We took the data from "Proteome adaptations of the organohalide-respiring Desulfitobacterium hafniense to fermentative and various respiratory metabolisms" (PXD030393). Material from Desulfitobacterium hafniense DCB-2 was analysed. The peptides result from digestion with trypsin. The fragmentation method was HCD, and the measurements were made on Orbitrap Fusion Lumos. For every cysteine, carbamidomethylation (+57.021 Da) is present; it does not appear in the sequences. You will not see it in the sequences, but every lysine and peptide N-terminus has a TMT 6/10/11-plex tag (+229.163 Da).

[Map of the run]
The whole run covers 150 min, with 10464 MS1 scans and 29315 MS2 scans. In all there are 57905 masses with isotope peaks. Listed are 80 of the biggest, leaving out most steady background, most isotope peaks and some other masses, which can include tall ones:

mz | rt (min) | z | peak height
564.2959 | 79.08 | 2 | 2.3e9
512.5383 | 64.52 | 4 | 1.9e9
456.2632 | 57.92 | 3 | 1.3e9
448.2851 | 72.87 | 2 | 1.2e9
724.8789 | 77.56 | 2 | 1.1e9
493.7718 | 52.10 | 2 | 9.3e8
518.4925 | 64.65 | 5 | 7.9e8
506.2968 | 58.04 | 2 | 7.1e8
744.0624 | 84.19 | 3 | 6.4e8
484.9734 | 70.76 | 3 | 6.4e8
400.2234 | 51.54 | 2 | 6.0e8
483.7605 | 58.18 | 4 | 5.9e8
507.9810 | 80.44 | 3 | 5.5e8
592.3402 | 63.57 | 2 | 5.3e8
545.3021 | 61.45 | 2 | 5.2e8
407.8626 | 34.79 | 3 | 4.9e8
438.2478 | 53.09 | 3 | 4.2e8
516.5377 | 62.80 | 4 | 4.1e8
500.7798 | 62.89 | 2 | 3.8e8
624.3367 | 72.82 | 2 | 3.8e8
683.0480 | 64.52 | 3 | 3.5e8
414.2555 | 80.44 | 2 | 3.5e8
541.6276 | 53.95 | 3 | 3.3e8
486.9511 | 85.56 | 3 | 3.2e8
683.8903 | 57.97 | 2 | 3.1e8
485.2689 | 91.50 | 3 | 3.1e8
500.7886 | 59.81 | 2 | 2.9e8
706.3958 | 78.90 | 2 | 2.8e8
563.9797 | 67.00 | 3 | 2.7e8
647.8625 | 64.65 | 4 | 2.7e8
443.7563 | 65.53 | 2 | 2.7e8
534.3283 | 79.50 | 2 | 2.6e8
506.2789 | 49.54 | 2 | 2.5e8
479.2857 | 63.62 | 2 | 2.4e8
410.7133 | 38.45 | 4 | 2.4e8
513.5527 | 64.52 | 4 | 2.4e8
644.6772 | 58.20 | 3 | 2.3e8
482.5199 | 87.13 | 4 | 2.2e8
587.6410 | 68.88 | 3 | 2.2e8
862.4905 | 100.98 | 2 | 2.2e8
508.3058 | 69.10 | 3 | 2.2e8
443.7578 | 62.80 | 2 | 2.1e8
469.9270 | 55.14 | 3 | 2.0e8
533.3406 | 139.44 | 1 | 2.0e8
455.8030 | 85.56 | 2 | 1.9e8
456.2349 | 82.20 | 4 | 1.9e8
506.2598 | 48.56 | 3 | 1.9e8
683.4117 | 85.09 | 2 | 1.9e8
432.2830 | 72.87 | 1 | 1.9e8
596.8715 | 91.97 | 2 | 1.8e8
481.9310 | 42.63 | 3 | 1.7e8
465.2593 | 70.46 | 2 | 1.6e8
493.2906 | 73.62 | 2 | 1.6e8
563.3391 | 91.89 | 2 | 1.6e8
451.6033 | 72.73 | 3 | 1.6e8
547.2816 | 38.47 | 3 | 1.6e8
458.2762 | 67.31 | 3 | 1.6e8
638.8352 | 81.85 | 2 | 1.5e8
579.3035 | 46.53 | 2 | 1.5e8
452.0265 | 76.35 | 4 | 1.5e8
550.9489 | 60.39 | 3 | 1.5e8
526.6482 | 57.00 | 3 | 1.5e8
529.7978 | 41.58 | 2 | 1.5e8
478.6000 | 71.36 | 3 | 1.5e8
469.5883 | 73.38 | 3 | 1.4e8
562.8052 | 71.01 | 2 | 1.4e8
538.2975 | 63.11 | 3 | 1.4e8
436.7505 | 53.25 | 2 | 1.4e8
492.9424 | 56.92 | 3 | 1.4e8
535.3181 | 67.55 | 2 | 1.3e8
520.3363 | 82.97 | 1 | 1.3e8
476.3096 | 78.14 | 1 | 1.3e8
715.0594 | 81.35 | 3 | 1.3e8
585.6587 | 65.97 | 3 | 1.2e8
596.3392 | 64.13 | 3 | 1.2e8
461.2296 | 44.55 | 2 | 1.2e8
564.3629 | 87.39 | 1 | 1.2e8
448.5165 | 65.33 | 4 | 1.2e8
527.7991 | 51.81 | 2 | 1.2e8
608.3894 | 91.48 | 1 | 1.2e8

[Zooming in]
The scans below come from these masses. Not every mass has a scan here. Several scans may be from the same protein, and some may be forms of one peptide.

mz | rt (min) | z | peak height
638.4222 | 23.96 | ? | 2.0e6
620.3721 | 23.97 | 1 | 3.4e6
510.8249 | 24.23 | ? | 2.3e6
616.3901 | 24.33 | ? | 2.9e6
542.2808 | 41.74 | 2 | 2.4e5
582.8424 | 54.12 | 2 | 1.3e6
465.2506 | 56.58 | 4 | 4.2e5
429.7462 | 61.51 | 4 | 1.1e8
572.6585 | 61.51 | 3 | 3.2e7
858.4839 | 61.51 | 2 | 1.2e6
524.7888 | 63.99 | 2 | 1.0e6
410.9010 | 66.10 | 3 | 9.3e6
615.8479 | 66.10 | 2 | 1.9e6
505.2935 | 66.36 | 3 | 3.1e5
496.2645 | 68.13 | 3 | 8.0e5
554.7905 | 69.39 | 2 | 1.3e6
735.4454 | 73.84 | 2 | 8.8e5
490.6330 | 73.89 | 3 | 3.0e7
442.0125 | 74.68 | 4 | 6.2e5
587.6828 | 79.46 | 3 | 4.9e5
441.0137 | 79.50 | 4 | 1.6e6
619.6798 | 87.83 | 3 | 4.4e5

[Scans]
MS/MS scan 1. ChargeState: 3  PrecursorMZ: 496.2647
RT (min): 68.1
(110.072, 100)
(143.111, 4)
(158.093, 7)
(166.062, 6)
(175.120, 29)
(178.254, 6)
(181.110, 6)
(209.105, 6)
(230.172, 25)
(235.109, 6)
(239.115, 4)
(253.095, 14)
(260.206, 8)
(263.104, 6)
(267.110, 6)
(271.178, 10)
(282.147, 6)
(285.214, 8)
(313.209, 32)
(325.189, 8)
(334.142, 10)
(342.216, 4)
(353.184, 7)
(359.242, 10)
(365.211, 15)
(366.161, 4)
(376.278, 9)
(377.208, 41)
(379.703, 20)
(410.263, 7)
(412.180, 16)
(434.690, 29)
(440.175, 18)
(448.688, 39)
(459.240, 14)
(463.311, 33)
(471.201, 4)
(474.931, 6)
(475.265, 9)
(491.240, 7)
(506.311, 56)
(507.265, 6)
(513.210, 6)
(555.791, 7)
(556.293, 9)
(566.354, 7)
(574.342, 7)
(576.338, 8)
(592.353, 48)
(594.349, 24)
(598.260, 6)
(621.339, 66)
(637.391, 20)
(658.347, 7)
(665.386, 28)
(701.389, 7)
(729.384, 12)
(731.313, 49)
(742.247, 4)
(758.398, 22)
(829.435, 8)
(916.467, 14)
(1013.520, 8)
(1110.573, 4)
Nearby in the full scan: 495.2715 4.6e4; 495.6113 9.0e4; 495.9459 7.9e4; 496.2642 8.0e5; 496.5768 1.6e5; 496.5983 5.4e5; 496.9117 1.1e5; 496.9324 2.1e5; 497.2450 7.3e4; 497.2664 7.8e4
Assignments: {"110.072": "imm. H", "158.093": "y1-NH3", "175.120": "y1", "181.110": "int AH-CO", "209.105": "int AH", "230.172": "cleaved tag", "235.109": "int DF-CO", "253.095": "int HD", "263.104": "int DF", "271.178": "y2-NH3", "282.147": "int PPS", "334.142": "int DFA", "342.216": "y3-NH3", "353.184": "int PPSA", "359.242": "y3", "377.208": "b1", "379.703": "y6(2+)", "410.263": "b2-CH4SO", "471.201": "int AHDF", "474.931": "precursor-CH4SO(3+)", "475.265": "precursor-CH4SO(3+) iso1", "491.240": "b7(2+)", "506.311": "y4", "507.265": "y9(2+)", "555.791": "y10(2+)", "556.293": "y10(2+) iso1", "594.349": "b4-CH4SO", "621.339": "y5", "658.347": "b4", "665.386": "b5-CH4SO", "701.389": "a5", "729.384": "b5", "758.398": "y6", "829.435": "y7", "916.467": "y8", "1013.520": "y9", "1110.573": "y10"}
Match: M[Oxidation]PPSAHDFALR (0.99)
Source protein: FAD dependent oxidoreductase (Dhaf_3145, B8G1B5)

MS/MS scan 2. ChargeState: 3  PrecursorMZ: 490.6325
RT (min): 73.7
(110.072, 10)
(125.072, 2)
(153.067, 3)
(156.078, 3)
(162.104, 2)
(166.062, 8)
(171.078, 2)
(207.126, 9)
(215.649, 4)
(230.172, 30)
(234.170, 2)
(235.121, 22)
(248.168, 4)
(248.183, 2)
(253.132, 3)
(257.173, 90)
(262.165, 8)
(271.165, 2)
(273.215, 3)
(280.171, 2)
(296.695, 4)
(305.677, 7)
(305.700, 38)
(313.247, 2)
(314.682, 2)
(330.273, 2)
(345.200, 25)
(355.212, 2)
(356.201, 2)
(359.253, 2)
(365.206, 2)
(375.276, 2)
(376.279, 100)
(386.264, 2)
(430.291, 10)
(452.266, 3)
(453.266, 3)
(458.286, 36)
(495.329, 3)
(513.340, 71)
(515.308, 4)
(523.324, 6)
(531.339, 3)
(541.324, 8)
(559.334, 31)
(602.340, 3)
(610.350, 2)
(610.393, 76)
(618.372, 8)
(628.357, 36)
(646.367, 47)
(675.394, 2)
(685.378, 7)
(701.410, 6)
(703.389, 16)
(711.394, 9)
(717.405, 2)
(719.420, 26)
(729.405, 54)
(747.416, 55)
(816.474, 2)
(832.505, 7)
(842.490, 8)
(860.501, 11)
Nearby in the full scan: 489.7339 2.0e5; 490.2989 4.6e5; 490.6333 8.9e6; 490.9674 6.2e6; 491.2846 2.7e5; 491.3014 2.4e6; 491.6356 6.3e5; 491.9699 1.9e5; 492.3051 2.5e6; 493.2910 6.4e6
Assignments: {"110.072": "imm. H", "207.126": "int PH-CO", "230.172": "cleaved tag", "235.121": "int PH", "257.173": "y2(2+)", "305.700": "y3(2+)", "345.200": "b1", "359.253": "y1-NH3", "376.279": "y1", "430.291": "a2", "458.286": "b2", "495.329": "y2-H2O", "513.340": "y2", "531.339": "a3", "541.324": "b3-H2O", "559.334": "b3", "610.393": "y3", "618.372": "a4", "628.357": "b4-H2O", "646.367": "b4", "719.420": "a5", "729.405": "b5-H2O", "747.416": "b5", "832.505": "a6", "842.490": "b6-H2O", "860.501": "b6"}
Match: DITSTLPHK (0.99)
Source protein: ABC transporter related (Dhaf_4922, B8G0I0)

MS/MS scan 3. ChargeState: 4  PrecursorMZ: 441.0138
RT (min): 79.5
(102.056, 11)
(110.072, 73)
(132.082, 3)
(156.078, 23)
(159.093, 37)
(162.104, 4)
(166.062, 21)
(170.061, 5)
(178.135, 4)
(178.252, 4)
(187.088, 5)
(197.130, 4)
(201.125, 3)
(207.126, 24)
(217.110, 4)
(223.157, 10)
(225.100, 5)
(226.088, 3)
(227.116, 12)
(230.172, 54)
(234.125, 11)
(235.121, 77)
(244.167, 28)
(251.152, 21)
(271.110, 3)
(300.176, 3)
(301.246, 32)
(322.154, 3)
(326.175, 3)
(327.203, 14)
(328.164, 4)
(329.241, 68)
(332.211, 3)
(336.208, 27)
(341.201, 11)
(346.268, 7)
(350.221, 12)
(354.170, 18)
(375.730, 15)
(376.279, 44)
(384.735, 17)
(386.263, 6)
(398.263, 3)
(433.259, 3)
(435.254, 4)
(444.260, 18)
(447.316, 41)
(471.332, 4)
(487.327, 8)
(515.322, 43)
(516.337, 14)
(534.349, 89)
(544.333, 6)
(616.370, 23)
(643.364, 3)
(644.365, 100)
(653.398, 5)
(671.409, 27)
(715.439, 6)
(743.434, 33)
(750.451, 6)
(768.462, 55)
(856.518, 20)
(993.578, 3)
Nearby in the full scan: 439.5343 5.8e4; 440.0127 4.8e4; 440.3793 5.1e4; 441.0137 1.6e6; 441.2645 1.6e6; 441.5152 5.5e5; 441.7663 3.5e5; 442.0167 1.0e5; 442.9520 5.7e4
Assignments: {"102.056": "imm. E", "110.072": "imm. H", "159.093": "imm. W", "207.126": "int HP-CO", "223.157": "int LH-CO", "225.100": "int HS", "230.172": "cleaved tag", "235.121": "int HP", "251.152": "int LH", "301.246": "a1", "322.154": "int PHS", "327.203": "y4-H2O(2+)", "329.241": "b1", "336.208": "y4(2+)", "350.221": "int VLH", "375.730": "y5-H2O(2+)", "376.279": "y1", "384.735": "y5(2+)", "444.260": "y6-H2O(2+)", "447.316": "y2", "487.327": "a2", "515.322": "b2", "516.337": "y3-H2O", "534.349": "y3", "616.370": "a3", "644.365": "b3", "653.398": "y4-H2O", "671.409": "y4", "715.439": "a4", "743.434": "b4", "750.451": "y5-H2O", "768.462": "y5", "856.518": "b5", "993.578": "b6"}
Match: VWEVLHPHSAK (0.99)
Source protein: Hydantoinase/oxoprolinase (Dhaf_2734, B8FWE8)

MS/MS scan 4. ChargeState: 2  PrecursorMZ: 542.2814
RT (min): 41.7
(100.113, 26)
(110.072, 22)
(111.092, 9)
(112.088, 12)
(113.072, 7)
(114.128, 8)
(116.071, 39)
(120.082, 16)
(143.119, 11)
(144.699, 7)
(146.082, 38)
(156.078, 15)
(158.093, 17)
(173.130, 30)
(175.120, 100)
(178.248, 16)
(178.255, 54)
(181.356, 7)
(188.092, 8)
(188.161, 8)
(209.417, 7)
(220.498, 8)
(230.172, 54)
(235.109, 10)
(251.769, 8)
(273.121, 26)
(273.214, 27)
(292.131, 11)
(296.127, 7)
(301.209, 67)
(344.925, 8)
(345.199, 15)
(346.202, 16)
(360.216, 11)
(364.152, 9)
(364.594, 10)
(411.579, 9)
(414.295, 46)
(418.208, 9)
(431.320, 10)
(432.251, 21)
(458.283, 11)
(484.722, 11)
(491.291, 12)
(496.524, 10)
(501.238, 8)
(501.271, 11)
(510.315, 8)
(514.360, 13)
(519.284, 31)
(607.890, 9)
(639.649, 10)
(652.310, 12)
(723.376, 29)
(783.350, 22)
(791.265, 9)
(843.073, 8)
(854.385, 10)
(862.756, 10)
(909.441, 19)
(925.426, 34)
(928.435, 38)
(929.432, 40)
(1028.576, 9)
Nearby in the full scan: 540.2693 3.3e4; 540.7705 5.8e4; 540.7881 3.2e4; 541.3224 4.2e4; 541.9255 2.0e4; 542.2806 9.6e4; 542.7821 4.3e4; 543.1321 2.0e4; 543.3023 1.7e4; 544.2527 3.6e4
Assignments: {"112.088": "imm. R-NH3", "120.082": "imm. F", "158.093": "y1-NH3", "175.120": "y1", "230.172": "cleaved tag", "273.121": "y2-NH3", "273.214": "a1", "292.131": "int SFG", "301.209": "b1", "418.208": "y4", "432.251": "b2", "491.291": "a3", "501.271": "b3-H2O", "519.284": "b3", "652.310": "y6", "723.376": "b5", "783.350": "y7", "909.441": "b7"}
Match: AMSFGADR (0.99)
Source protein: Electron transfer flavoprotein small subunit (Dhaf_2776, B8FX81)

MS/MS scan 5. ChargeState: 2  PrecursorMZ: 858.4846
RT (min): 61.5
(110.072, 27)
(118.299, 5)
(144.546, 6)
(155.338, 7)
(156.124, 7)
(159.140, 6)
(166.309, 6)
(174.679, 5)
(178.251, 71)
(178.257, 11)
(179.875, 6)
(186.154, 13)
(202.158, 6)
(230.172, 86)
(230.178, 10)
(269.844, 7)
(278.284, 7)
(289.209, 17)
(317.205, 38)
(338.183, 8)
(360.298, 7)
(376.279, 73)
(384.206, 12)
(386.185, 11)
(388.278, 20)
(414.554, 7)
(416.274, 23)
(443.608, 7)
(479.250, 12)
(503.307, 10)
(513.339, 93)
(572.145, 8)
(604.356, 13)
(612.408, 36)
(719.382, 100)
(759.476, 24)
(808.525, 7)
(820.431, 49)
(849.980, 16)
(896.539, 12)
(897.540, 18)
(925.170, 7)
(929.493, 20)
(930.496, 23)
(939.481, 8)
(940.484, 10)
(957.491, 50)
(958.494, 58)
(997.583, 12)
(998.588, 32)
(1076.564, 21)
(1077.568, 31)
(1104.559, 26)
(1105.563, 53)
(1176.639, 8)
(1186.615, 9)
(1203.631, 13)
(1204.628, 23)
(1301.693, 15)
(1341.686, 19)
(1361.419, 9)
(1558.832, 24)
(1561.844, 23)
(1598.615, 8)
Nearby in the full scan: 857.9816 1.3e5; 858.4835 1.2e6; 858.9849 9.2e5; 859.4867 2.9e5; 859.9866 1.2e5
Assignments: {"110.072": "imm. H", "230.172": "cleaved tag", "289.209": "a1", "317.205": "b1", "376.279": "y1", "384.206": "int HFV", "386.185": "int THF", "388.278": "a2", "416.274": "b2", "479.250": "b7(2+)", "503.307": "b3", "513.339": "y2", "604.356": "b4", "612.408": "y3", "719.382": "b5", "759.476": "y4", "820.431": "b6", "896.539": "y5", "929.493": "a7", "930.496": "a7 iso1", "939.481": "b7-H2O", "957.491": "b7", "958.494": "b7 iso1", "997.583": "y6", "1076.564": "a8", "1104.559": "b8", "1203.631": "b9"}
Match: SVSTDTHFVHK (0.99)
Source protein: Alkyl hydroperoxide reductase C (Dhaf_0476, B8FTZ4)

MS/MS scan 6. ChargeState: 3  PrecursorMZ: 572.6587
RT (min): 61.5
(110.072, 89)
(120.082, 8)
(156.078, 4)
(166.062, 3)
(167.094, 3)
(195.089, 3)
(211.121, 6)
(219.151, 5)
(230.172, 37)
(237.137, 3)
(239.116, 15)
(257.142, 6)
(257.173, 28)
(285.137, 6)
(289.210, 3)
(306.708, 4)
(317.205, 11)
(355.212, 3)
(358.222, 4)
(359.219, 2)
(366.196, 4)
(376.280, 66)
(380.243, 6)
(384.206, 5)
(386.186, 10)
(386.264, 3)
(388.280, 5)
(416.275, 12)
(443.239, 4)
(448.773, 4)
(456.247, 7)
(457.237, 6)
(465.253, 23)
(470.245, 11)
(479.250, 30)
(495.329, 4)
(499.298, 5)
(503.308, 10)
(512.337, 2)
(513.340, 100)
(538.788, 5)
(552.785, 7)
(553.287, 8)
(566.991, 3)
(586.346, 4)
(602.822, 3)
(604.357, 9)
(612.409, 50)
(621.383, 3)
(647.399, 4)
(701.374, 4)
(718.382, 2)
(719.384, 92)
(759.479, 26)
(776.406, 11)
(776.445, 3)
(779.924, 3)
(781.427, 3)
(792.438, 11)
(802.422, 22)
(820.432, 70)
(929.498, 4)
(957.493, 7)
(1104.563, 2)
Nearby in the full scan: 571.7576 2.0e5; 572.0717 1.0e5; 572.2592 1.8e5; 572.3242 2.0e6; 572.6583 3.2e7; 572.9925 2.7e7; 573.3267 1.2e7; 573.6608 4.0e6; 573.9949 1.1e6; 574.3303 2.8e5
Same neutral mass as scan 5, in a different charge state and at about the same time. Shared peaks include that scan's b6, b7, b7(2+), b8, y1, y2, y3 and y4.
Assignments: {"110.072": "imm. H", "120.082": "imm. F", "211.121": "int TH-CO", "230.172": "cleaved tag", "237.137": "int VH", "239.116": "int TH", "257.142": "int HF-CO", "257.173": "y2(2+)", "285.137": "int HF", "289.210": "a1", "306.708": "y3(2+)", "317.205": "b1", "376.280": "y1", "380.243": "y4(2+)", "384.206": "int HFV", "386.186": "int THF", "388.280": "a2", "416.275": "b2", "448.773": "y5(2+)", "470.245": "b7-H2O(2+)", "479.250": "b7(2+)", "495.329": "y2-H2O", "499.298": "y6(2+)", "503.308": "b3", "513.340": "y2", "552.785": "b8(2+)", "553.287": "b8(2+) iso1", "586.346": "b4-H2O", "604.357": "b4", "612.409": "y3", "701.374": "b5-H2O", "719.384": "b5", "759.479": "y4", "792.438": "a6", "802.422": "b6-H2O", "820.432": "b6", "929.498": "a7", "957.493": "b7", "1104.563": "b8"}
Match: SVSTDTHFVHK (0.99)
Source protein: Alkyl hydroperoxide reductase C (Dhaf_0476, B8FTZ4)

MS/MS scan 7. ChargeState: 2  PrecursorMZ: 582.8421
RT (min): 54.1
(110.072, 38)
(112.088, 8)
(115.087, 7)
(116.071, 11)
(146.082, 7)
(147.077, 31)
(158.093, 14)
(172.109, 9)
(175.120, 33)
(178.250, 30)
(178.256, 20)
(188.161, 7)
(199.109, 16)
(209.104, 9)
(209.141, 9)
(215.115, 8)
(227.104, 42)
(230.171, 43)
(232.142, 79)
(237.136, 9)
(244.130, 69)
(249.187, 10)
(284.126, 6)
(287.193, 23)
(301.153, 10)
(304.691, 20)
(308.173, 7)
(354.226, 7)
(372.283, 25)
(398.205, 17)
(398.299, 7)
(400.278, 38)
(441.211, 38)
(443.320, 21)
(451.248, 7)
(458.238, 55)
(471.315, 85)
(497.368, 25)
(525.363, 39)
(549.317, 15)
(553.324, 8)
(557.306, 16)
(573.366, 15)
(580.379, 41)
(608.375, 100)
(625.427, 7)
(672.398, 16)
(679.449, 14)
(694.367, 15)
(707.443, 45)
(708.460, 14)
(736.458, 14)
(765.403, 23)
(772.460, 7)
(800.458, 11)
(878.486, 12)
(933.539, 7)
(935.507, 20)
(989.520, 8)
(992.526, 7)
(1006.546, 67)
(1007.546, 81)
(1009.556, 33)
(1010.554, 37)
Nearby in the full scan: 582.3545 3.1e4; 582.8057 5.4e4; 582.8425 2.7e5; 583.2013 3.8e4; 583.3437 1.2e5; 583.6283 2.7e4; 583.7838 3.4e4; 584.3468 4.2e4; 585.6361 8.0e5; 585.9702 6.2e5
Assignments: {"110.072": "imm. H", "112.088": "imm. R-NH3", "158.093": "y1-NH3", "175.120": "y1", "199.109": "int PE-CO", "209.104": "int AH", "209.141": "int HV-CO", "215.115": "y2-NH3", "227.104": "int PE", "230.171": "cleaved tag", "232.142": "y2", "237.136": "int HV", "284.126": "int PEG", "287.193": "b1", "304.691": "b4(2+)", "308.173": "int AHV", "354.226": "b5(2+)", "372.283": "a2", "400.278": "b2", "441.211": "y4-NH3", "443.320": "a3", "458.238": "y4", "471.315": "b3", "557.306": "y5", "580.379": "a4", "608.375": "b4", "679.449": "a5", "694.367": "y6", "707.443": "b5", "765.403": "y7", "878.486": "y8", "933.539": "b7"}
Match: GLAHVPEGR (0.99)
Source protein: ABC transporter related (Dhaf_4922, B8G0I0)

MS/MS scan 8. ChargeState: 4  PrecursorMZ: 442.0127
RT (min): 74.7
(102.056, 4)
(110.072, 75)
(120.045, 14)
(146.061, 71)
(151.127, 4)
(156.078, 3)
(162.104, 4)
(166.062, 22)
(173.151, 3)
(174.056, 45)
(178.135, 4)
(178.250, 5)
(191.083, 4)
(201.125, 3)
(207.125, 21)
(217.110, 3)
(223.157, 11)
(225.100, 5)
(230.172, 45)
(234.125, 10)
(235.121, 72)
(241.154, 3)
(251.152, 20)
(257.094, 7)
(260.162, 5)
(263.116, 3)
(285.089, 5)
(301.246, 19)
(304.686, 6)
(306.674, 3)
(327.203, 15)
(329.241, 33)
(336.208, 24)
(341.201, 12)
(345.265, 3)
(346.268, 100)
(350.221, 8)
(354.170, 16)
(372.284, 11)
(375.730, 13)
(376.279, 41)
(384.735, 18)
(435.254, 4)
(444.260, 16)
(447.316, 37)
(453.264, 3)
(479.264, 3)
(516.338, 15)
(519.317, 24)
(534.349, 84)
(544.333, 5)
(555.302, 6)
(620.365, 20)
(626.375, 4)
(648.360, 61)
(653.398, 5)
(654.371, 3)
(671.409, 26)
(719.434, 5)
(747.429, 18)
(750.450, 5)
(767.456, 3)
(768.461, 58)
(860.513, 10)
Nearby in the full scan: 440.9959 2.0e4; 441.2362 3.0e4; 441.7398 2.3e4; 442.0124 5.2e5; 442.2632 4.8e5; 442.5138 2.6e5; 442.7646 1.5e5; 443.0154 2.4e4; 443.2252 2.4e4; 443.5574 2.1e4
Compared with scan 3, the neutral mass is about 4.00 Da heavier. Shared peaks include that scan's b1, y1, y2, y3, y4, y4(2+), y5 and y5(2+). Shifted by that mass: that scan's b2 to 519.317, b3 to 648.360, b4 to 747.429, b5 to 860.513.
Assignments: {"102.056": "imm. E", "110.072": "imm. H", "207.125": "int HP-CO", "223.157": "int LH-CO", "225.100": "int HS", "230.172": "cleaved tag", "235.121": "int HP", "251.152": "int LH", "301.246": "a1", "327.203": "y4-H2O(2+)", "329.241": "b1", "336.208": "y4(2+)", "350.221": "int VLH", "375.730": "y5-H2O(2+)", "376.279": "y1", "384.735": "y5(2+)", "444.260": "y6-H2O(2+)", "447.316": "y2", "453.264": "y6(2+)", "479.264": "int EVLH", "516.338": "y3-H2O", "519.317": "b2", "534.349": "y3", "620.365": "a3", "648.360": "b3", "653.398": "y4-H2O", "671.409": "y4", "719.434": "a4", "747.429": "b4", "750.450": "y5-H2O", "768.461": "y5", "860.513": "b5"}
Match: VW[Trp->Kynurenin]EVLHPHSAK (0.90)
Source protein: Hydantoinase/oxoprolinase (Dhaf_2734, B8FWE8)

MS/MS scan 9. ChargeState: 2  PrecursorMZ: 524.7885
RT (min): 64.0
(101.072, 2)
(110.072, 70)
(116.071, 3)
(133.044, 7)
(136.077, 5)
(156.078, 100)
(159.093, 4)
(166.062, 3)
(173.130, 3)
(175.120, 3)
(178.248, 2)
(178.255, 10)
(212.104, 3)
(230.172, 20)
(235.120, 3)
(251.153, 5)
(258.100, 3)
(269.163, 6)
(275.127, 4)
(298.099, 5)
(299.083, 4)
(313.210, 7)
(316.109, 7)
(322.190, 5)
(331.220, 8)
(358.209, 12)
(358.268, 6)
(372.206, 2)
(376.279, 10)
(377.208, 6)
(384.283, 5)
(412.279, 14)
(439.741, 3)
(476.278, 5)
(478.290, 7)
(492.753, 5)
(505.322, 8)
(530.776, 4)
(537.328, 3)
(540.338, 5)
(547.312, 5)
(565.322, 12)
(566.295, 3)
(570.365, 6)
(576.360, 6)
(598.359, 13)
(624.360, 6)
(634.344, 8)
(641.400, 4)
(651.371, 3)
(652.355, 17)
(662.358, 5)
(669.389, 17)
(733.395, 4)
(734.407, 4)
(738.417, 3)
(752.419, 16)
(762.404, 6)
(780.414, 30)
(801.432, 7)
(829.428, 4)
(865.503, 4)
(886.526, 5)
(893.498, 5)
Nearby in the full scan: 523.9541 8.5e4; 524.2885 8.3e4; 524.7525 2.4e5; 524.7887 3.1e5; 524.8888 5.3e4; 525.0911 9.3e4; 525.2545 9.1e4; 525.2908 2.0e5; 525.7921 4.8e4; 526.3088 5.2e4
Assignments: {"101.072": "imm. Q", "110.072": "imm. H", "156.078": "y1", "230.172": "cleaved tag", "251.153": "y2-H2O", "269.163": "y2", "331.220": "b1", "478.290": "b2", "537.328": "a3", "547.312": "b3-H2O", "565.322": "b3", "624.360": "a4", "634.344": "b4-H2O", "652.355": "b4", "752.419": "a5", "762.404": "b5-H2O", "780.414": "b5", "865.503": "a6", "893.498": "b6"}
Match: TFSSQLH (0.99)
Source protein: Hydantoinase/oxoprolinase (Dhaf_2734, B8FWE8)

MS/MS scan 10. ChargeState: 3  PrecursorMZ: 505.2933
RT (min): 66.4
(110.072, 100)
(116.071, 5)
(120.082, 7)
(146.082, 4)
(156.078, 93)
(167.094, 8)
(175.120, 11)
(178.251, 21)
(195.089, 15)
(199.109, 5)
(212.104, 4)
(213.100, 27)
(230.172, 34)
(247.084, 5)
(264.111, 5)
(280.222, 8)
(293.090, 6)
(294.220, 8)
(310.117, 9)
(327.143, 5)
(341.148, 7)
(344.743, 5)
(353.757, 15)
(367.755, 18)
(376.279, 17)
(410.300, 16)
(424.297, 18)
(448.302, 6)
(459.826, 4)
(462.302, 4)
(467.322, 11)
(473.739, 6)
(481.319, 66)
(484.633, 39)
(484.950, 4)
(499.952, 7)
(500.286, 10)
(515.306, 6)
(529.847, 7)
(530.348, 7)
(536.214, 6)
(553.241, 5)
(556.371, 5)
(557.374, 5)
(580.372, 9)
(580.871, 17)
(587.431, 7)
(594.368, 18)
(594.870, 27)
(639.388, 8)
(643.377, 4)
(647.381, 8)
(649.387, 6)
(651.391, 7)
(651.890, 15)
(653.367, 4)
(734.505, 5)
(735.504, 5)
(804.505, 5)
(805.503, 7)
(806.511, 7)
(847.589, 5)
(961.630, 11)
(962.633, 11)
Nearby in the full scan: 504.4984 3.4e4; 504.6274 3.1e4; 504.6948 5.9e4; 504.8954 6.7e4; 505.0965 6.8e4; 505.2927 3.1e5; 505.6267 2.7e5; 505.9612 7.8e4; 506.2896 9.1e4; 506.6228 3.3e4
Assignments: {"110.072": "imm. H", "120.082": "imm. F", "156.078": "y1", "195.089": "y2-H2O", "212.104": "int NP", "213.100": "y2", "230.172": "cleaved tag", "294.220": "b1(2+)", "310.117": "y3-NH3", "327.143": "y3", "341.148": "int NPE", "367.755": "b2(2+)", "424.297": "b3(2+)", "481.319": "b4(2+)", "529.847": "b5(2+)", "530.348": "b5(2+) iso1", "536.214": "y5-NH3", "553.241": "y5", "587.431": "b1", "594.368": "b6(2+)", "594.870": "b6(2+) iso1", "651.391": "b7(2+)", "734.505": "b2", "847.589": "b3", "961.630": "b4", "962.633": "b4 iso1"}
Match: KFINPENGH (0.99)
Source protein: FAD dependent oxidoreductase (Dhaf_3145, B8G1B5)

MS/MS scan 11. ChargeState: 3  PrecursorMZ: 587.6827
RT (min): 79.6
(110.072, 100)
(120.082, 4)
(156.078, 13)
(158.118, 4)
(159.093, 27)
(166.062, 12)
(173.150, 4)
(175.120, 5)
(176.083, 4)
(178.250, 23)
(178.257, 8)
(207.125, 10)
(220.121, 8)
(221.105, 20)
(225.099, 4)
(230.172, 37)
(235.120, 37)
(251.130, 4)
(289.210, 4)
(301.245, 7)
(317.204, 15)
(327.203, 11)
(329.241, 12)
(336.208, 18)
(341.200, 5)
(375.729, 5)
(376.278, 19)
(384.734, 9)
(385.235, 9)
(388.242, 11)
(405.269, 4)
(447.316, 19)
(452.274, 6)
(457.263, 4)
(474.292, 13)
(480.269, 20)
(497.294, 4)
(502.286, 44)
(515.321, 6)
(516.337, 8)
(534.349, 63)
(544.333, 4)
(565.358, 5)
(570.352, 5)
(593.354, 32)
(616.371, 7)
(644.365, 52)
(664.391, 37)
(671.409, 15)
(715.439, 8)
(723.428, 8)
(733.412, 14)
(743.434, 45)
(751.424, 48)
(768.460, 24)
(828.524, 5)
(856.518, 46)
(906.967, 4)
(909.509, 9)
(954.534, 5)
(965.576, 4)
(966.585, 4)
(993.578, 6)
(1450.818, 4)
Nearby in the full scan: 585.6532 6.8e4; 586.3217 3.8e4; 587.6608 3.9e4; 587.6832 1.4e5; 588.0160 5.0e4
The same neutral mass as scan 3, in a different charge state and at about the same time. Shared peaks include that scan's b6, y1, y2, y3, y4, y4(2+), y5 and y5(2+).
Assignments: {"110.072": "imm. H", "159.093": "imm. W", "207.125": "int HP-CO", "225.099": "int HS", "230.172": "cleaved tag", "235.120": "int HP", "301.245": "a1", "327.203": "y4-H2O(2+)", "329.241": "b1", "336.208": "y4(2+)", "375.729": "y5-H2O(2+)", "376.278": "y1", "384.734": "y5(2+)", "447.316": "y2", "497.294": "b6(2+)", "515.321": "b2", "516.337": "y3-H2O", "534.349": "y3", "616.371": "a3", "644.365": "b3", "671.409": "y4", "715.439": "a4", "743.434": "b4", "768.460": "y5", "828.524": "a5", "856.518": "b5", "993.578": "b6"}
Match: VWEVLHPHSAK (0.99)
Source protein: Hydantoinase/oxoprolinase (Dhaf_2734, B8FWE8)

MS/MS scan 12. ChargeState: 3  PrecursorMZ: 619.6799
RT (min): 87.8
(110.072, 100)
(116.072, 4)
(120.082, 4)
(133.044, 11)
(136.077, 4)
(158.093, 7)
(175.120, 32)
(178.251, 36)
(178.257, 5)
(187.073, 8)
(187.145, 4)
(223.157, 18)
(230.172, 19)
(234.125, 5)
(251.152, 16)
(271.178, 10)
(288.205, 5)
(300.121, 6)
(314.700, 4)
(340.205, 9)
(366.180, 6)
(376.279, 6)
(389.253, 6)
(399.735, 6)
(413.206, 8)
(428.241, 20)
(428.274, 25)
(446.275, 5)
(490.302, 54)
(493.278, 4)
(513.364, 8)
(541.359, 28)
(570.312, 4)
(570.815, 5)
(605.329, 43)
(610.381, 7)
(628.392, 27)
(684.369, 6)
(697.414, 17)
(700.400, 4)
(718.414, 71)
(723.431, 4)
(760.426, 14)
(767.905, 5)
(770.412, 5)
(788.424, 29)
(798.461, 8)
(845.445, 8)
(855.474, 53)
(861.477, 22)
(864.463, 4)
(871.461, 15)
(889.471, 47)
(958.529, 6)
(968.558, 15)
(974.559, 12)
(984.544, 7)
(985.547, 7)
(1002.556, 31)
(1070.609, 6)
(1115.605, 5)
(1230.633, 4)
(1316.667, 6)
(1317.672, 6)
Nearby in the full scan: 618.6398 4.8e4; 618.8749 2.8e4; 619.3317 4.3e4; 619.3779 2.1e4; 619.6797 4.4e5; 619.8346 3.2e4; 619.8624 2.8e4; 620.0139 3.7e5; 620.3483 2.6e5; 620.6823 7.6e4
Assignments: {"110.072": "imm. H", "133.044": "imm. C(cam)", "158.093": "y1-NH3", "175.120": "y1", "223.157": "int LH-CO", "230.172": "cleaved tag", "251.152": "int LH", "271.178": "y2-NH3", "288.205": "y2", "366.180": "int HLD", "389.253": "y3", "428.241": "y7(2+)", "428.274": "b2", "490.302": "y4", "513.364": "a3", "541.359": "b3", "570.312": "b8(2+)", "570.815": "b8(2+) iso1", "605.329": "y5", "610.381": "b4-H2O", "628.392": "b4", "684.369": "b10(2+)", "700.400": "y6-H2O", "718.414": "y6", "760.426": "a5", "770.412": "b5-H2O", "788.424": "b5", "855.474": "y7", "861.477": "a6", "871.461": "b6-H2O", "889.471": "b6", "968.558": "y8", "974.559": "a7", "984.544": "b7-H2O", "985.547": "b7-H2O iso1", "1002.556": "b7", "1316.667": "y11", "1317.672": "y11 iso1"}
Match: PTLSCTLHLDTTIR (0.99)
Source protein: Hydantoinase/oxoprolinase (Dhaf_2734, B8FWE8)

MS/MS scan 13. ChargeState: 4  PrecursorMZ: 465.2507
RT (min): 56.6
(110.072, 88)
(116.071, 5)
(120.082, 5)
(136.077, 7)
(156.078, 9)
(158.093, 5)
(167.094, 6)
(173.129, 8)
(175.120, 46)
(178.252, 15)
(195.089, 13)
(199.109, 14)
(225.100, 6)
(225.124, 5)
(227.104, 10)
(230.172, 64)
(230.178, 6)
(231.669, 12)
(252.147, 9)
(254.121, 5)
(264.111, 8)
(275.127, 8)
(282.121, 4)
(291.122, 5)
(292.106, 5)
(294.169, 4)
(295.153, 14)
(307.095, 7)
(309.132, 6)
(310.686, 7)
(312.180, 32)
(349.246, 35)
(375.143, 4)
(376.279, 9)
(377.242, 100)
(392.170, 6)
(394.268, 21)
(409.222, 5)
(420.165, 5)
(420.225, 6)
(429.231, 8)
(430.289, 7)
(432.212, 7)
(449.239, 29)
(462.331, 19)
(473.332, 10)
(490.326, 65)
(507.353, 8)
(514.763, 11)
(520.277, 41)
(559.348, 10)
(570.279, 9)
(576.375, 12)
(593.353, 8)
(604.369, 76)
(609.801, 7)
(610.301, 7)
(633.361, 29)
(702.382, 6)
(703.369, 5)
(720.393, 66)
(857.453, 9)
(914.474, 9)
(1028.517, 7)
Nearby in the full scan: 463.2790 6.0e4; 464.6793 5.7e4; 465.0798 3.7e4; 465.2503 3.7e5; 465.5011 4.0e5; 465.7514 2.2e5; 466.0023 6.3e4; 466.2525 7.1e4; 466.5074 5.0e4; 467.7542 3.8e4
Assignments: {"110.072": "imm. H", "120.082": "imm. F", "158.093": "y1-NH3", "167.094": "int GH-CO", "175.120": "y1", "195.089": "int GH", "199.109": "int PE-CO", "225.100": "int HS", "225.124": "y3(2+)", "227.104": "int PE", "230.172": "cleaved tag", "264.111": "int GHS-H2O", "275.127": "int HH", "282.121": "int GHS", "294.169": "y2-H2O", "295.153": "y2-NH3", "309.132": "int NGH", "312.180": "y2", "349.246": "a1", "377.242": "b1", "409.222": "int HSLA", "420.225": "y7-H2O(2+)", "429.231": "y7(2+)", "432.212": "y3-NH3", "449.239": "y3", "462.331": "a2", "490.326": "b2", "514.763": "y9(2+)", "520.277": "y4", "570.279": "y10-H2O(2+)", "576.375": "a3", "604.369": "b3", "633.361": "y5", "702.382": "y6-H2O", "703.369": "y6-NH3", "720.393": "y6", "857.453": "y7", "914.474": "y8", "1028.517": "y9"}
Match: FINPENGHSLAHHR (0.99)
Source protein: FAD dependent oxidoreductase (Dhaf_3145, B8G1B5)

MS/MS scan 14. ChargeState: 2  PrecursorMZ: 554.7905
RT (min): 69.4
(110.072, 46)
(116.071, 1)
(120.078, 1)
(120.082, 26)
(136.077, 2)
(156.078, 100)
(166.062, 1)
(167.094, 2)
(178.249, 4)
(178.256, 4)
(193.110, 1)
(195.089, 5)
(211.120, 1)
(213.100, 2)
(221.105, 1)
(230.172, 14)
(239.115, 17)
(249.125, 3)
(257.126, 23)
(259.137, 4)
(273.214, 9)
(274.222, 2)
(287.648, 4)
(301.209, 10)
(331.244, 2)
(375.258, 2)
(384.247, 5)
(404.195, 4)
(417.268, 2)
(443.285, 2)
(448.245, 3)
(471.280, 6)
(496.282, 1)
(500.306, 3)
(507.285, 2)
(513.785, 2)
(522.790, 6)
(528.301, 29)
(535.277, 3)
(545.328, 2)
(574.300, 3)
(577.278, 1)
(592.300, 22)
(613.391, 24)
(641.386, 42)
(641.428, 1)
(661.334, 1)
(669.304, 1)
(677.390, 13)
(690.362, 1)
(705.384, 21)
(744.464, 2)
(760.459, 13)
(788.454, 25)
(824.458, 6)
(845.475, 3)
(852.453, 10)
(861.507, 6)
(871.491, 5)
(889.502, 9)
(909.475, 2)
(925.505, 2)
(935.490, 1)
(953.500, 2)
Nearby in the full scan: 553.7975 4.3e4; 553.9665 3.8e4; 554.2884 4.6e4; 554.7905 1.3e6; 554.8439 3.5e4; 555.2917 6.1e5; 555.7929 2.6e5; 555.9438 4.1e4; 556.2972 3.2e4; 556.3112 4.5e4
Assignments: {"110.072": "imm. H", "120.082": "imm. F", "156.078": "y1", "230.172": "cleaved tag", "239.115": "y2-H2O", "249.125": "int FT", "257.126": "y2", "273.214": "a1", "301.209": "b1", "384.247": "b2-CH4SO", "404.195": "y3", "448.245": "b2", "471.280": "b3-CH4SO", "507.285": "a3", "522.790": "precursor-CH4SO(2+)", "528.301": "b4-CH4SO", "535.277": "b3", "574.300": "y5", "592.300": "b4", "641.386": "b5-CH4SO", "661.334": "y6", "677.390": "a5", "705.384": "b5", "788.454": "b6-CH4SO", "824.458": "a6", "852.453": "b6", "889.502": "b7-CH4SO", "925.505": "a7", "935.490": "b7-H2O", "953.500": "b7"}
Match: AM[Oxidation]SGLFTH (0.99)
Source protein: Fumarate reductase/succinate dehydrogenase flavoprotein domain protein (Dhaf_1624, B8FPE6)

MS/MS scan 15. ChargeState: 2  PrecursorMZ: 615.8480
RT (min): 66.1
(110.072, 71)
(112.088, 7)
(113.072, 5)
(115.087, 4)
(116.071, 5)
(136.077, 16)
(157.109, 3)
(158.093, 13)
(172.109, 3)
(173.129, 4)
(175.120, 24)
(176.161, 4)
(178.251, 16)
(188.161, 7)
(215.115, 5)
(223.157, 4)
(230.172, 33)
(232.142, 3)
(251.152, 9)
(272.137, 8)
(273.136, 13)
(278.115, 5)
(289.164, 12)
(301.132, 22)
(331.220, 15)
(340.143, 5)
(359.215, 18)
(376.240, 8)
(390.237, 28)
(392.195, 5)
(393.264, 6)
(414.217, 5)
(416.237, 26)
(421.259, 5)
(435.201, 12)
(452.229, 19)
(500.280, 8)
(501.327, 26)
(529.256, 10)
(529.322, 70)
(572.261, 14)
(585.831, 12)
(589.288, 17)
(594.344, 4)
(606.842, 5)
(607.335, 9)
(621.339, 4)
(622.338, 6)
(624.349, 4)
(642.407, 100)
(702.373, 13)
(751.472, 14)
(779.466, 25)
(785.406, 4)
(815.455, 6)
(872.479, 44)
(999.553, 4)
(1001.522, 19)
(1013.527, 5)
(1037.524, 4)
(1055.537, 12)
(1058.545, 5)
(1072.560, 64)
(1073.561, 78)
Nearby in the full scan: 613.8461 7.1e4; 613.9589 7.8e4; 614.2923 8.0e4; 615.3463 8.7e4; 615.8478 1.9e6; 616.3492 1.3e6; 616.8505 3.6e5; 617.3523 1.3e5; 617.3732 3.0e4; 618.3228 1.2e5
Assignments: {"110.072": "imm. H", "112.088": "imm. R-NH3", "136.077": "imm. Y", "157.109": "y1-H2O", "158.093": "y1-NH3", "175.120": "y1", "215.115": "y2-NH3", "223.157": "int LH-CO", "230.172": "cleaved tag", "232.142": "y2", "251.152": "int LH", "272.137": "y3-NH3", "273.136": "int HY-CO", "278.115": "int YGG", "289.164": "y3", "301.132": "int HY", "331.220": "a1", "359.215": "b1", "390.237": "b5(2+)", "414.217": "int LHY", "416.237": "b2", "421.259": "int GLLH", "435.201": "y4-NH3", "452.229": "y4", "500.280": "b7(2+)", "501.327": "a3", "529.322": "b3", "572.261": "y5-NH3", "589.288": "y5", "606.842": "precursor-H2O(2+)", "607.335": "precursor-NH3(2+)", "642.407": "b4", "702.373": "y6", "751.472": "a5", "779.466": "b5", "815.455": "y7", "872.479": "y8", "999.553": "b7"}
Match: EGLLHYGGR (0.99)
Source protein: D-alanine--D-alanyl carrier protein ligase (dltA, B8FZF0)

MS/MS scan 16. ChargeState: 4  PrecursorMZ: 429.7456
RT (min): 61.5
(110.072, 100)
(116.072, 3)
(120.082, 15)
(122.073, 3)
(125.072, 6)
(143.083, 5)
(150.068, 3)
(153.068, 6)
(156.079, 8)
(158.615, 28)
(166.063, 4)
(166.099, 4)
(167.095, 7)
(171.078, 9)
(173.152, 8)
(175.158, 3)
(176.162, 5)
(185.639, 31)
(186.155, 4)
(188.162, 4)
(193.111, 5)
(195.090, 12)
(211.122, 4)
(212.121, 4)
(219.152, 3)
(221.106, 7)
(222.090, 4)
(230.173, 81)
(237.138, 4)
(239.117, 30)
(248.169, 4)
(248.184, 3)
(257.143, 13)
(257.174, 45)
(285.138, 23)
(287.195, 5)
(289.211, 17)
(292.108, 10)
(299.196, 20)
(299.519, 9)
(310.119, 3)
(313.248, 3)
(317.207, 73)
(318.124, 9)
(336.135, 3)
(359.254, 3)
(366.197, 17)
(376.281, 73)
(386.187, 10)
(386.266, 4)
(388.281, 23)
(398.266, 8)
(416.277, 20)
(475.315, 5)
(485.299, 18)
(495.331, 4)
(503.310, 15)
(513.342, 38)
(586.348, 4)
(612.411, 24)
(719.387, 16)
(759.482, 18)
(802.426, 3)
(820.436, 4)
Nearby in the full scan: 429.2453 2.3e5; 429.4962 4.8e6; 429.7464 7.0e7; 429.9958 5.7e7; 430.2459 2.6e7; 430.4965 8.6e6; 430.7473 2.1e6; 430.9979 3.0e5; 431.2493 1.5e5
The same neutral mass as scan 6, in a different charge state and at about the same time. The peaks in common include that scan's b3, b5, b6, y1, y2, y2(2+), y3 and y4.
Assignments: {"110.072": "imm. H", "120.082": "imm. F", "211.122": "int TH-CO", "221.106": "int TH-H2O", "230.173": "cleaved tag", "237.138": "int VH", "239.117": "int TH", "257.143": "int HF-CO", "257.174": "y2(2+)", "285.138": "int HF", "289.211": "a1", "299.519": "y5(3+)", "317.207": "b1", "359.254": "y1-NH3", "376.281": "y1", "386.187": "int THF", "388.281": "a2", "398.266": "b2-H2O", "416.277": "b2", "475.315": "a3", "485.299": "b3-H2O", "495.331": "y2-H2O", "503.310": "b3", "513.342": "y2", "586.348": "b4-H2O", "612.411": "y3", "719.387": "b5", "759.482": "y4", "802.426": "b6-H2O", "820.436": "b6"}
Match: SVSTDTHFVHK (0.99)
Source protein: Alkyl hydroperoxide reductase C (Dhaf_0476, B8FTZ4)

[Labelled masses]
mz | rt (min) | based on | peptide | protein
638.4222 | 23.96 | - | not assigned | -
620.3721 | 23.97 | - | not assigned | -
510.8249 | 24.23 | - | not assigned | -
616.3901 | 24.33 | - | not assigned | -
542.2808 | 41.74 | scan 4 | AMSFGADR | Electron transfer flavoprotein small subunit (B8FX81)
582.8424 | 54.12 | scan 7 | GLAHVPEGR | ABC transporter related (B8G0I0)
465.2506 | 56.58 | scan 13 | FINPENGHSLAHHR | FAD dependent oxidoreductase (B8G1B5)
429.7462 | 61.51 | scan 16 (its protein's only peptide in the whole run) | SVSTDTHFVHK | Alkyl hydroperoxide reductase C (B8FTZ4) (rests on one peptide)
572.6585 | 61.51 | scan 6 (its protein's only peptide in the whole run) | SVSTDTHFVHK | Alkyl hydroperoxide reductase C (B8FTZ4) (rests on one peptide)
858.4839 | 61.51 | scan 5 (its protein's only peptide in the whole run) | SVSTDTHFVHK | Alkyl hydroperoxide reductase C (B8FTZ4) (rests on one peptide)
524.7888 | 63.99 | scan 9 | TFSSQLH | Hydantoinase/oxoprolinase (B8FWE8)
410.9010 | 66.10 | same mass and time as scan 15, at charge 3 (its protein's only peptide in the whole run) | EGLLHYGGR | dltA (rests on one peptide)
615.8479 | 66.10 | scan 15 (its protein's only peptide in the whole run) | EGLLHYGGR | dltA (rests on one peptide)
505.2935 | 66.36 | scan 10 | KFINPENGH | FAD dependent oxidoreductase (B8G1B5)
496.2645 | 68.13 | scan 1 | M[Oxidation]PPSAHDFALR | FAD dependent oxidoreductase (B8G1B5)
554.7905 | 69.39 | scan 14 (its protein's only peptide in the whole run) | AM[Oxidation]SGLFTH | Fumarate reductase/succinate dehydrogenase flavoprotein domain protein (B8FPE6) (rests on one peptide)
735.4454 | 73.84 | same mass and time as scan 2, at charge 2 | DITSTLPHK | ABC transporter related (B8G0I0)
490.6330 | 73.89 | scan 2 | DITSTLPHK | ABC transporter related (B8G0I0)
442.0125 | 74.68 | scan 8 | VW[Trp->Kynurenin]EVLHPHSAK | Hydantoinase/oxoprolinase (B8FWE8)
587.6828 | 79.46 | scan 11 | VWEVLHPHSAK | Hydantoinase/oxoprolinase (B8FWE8)
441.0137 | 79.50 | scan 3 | VWEVLHPHSAK | Hydantoinase/oxoprolinase (B8FWE8)
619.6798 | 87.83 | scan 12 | PTLSCTLHLDTTIR | Hydantoinase/oxoprolinase (B8FWE8)

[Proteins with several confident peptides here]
- Scans 1, 10 and 13: 3 peptides of FAD dependent oxidoreductase (Dhaf_3145, B8G1B5). These scans cover residues 396-406 and 719-733 of its 769 residues.
- Scans 2 and 7: 2 peptides of ABC transporter related (Dhaf_4922, B8G0I0). These scans cover residues 64-72 and 77-85 of its 233 residues.
- Scans 3, 8, 9, 11 and 12: 3 peptides of Hydantoinase/oxoprolinase (Dhaf_2734, B8FWE8). These scans cover residues 195-201, 407-417 and 462-475 of its 559 residues.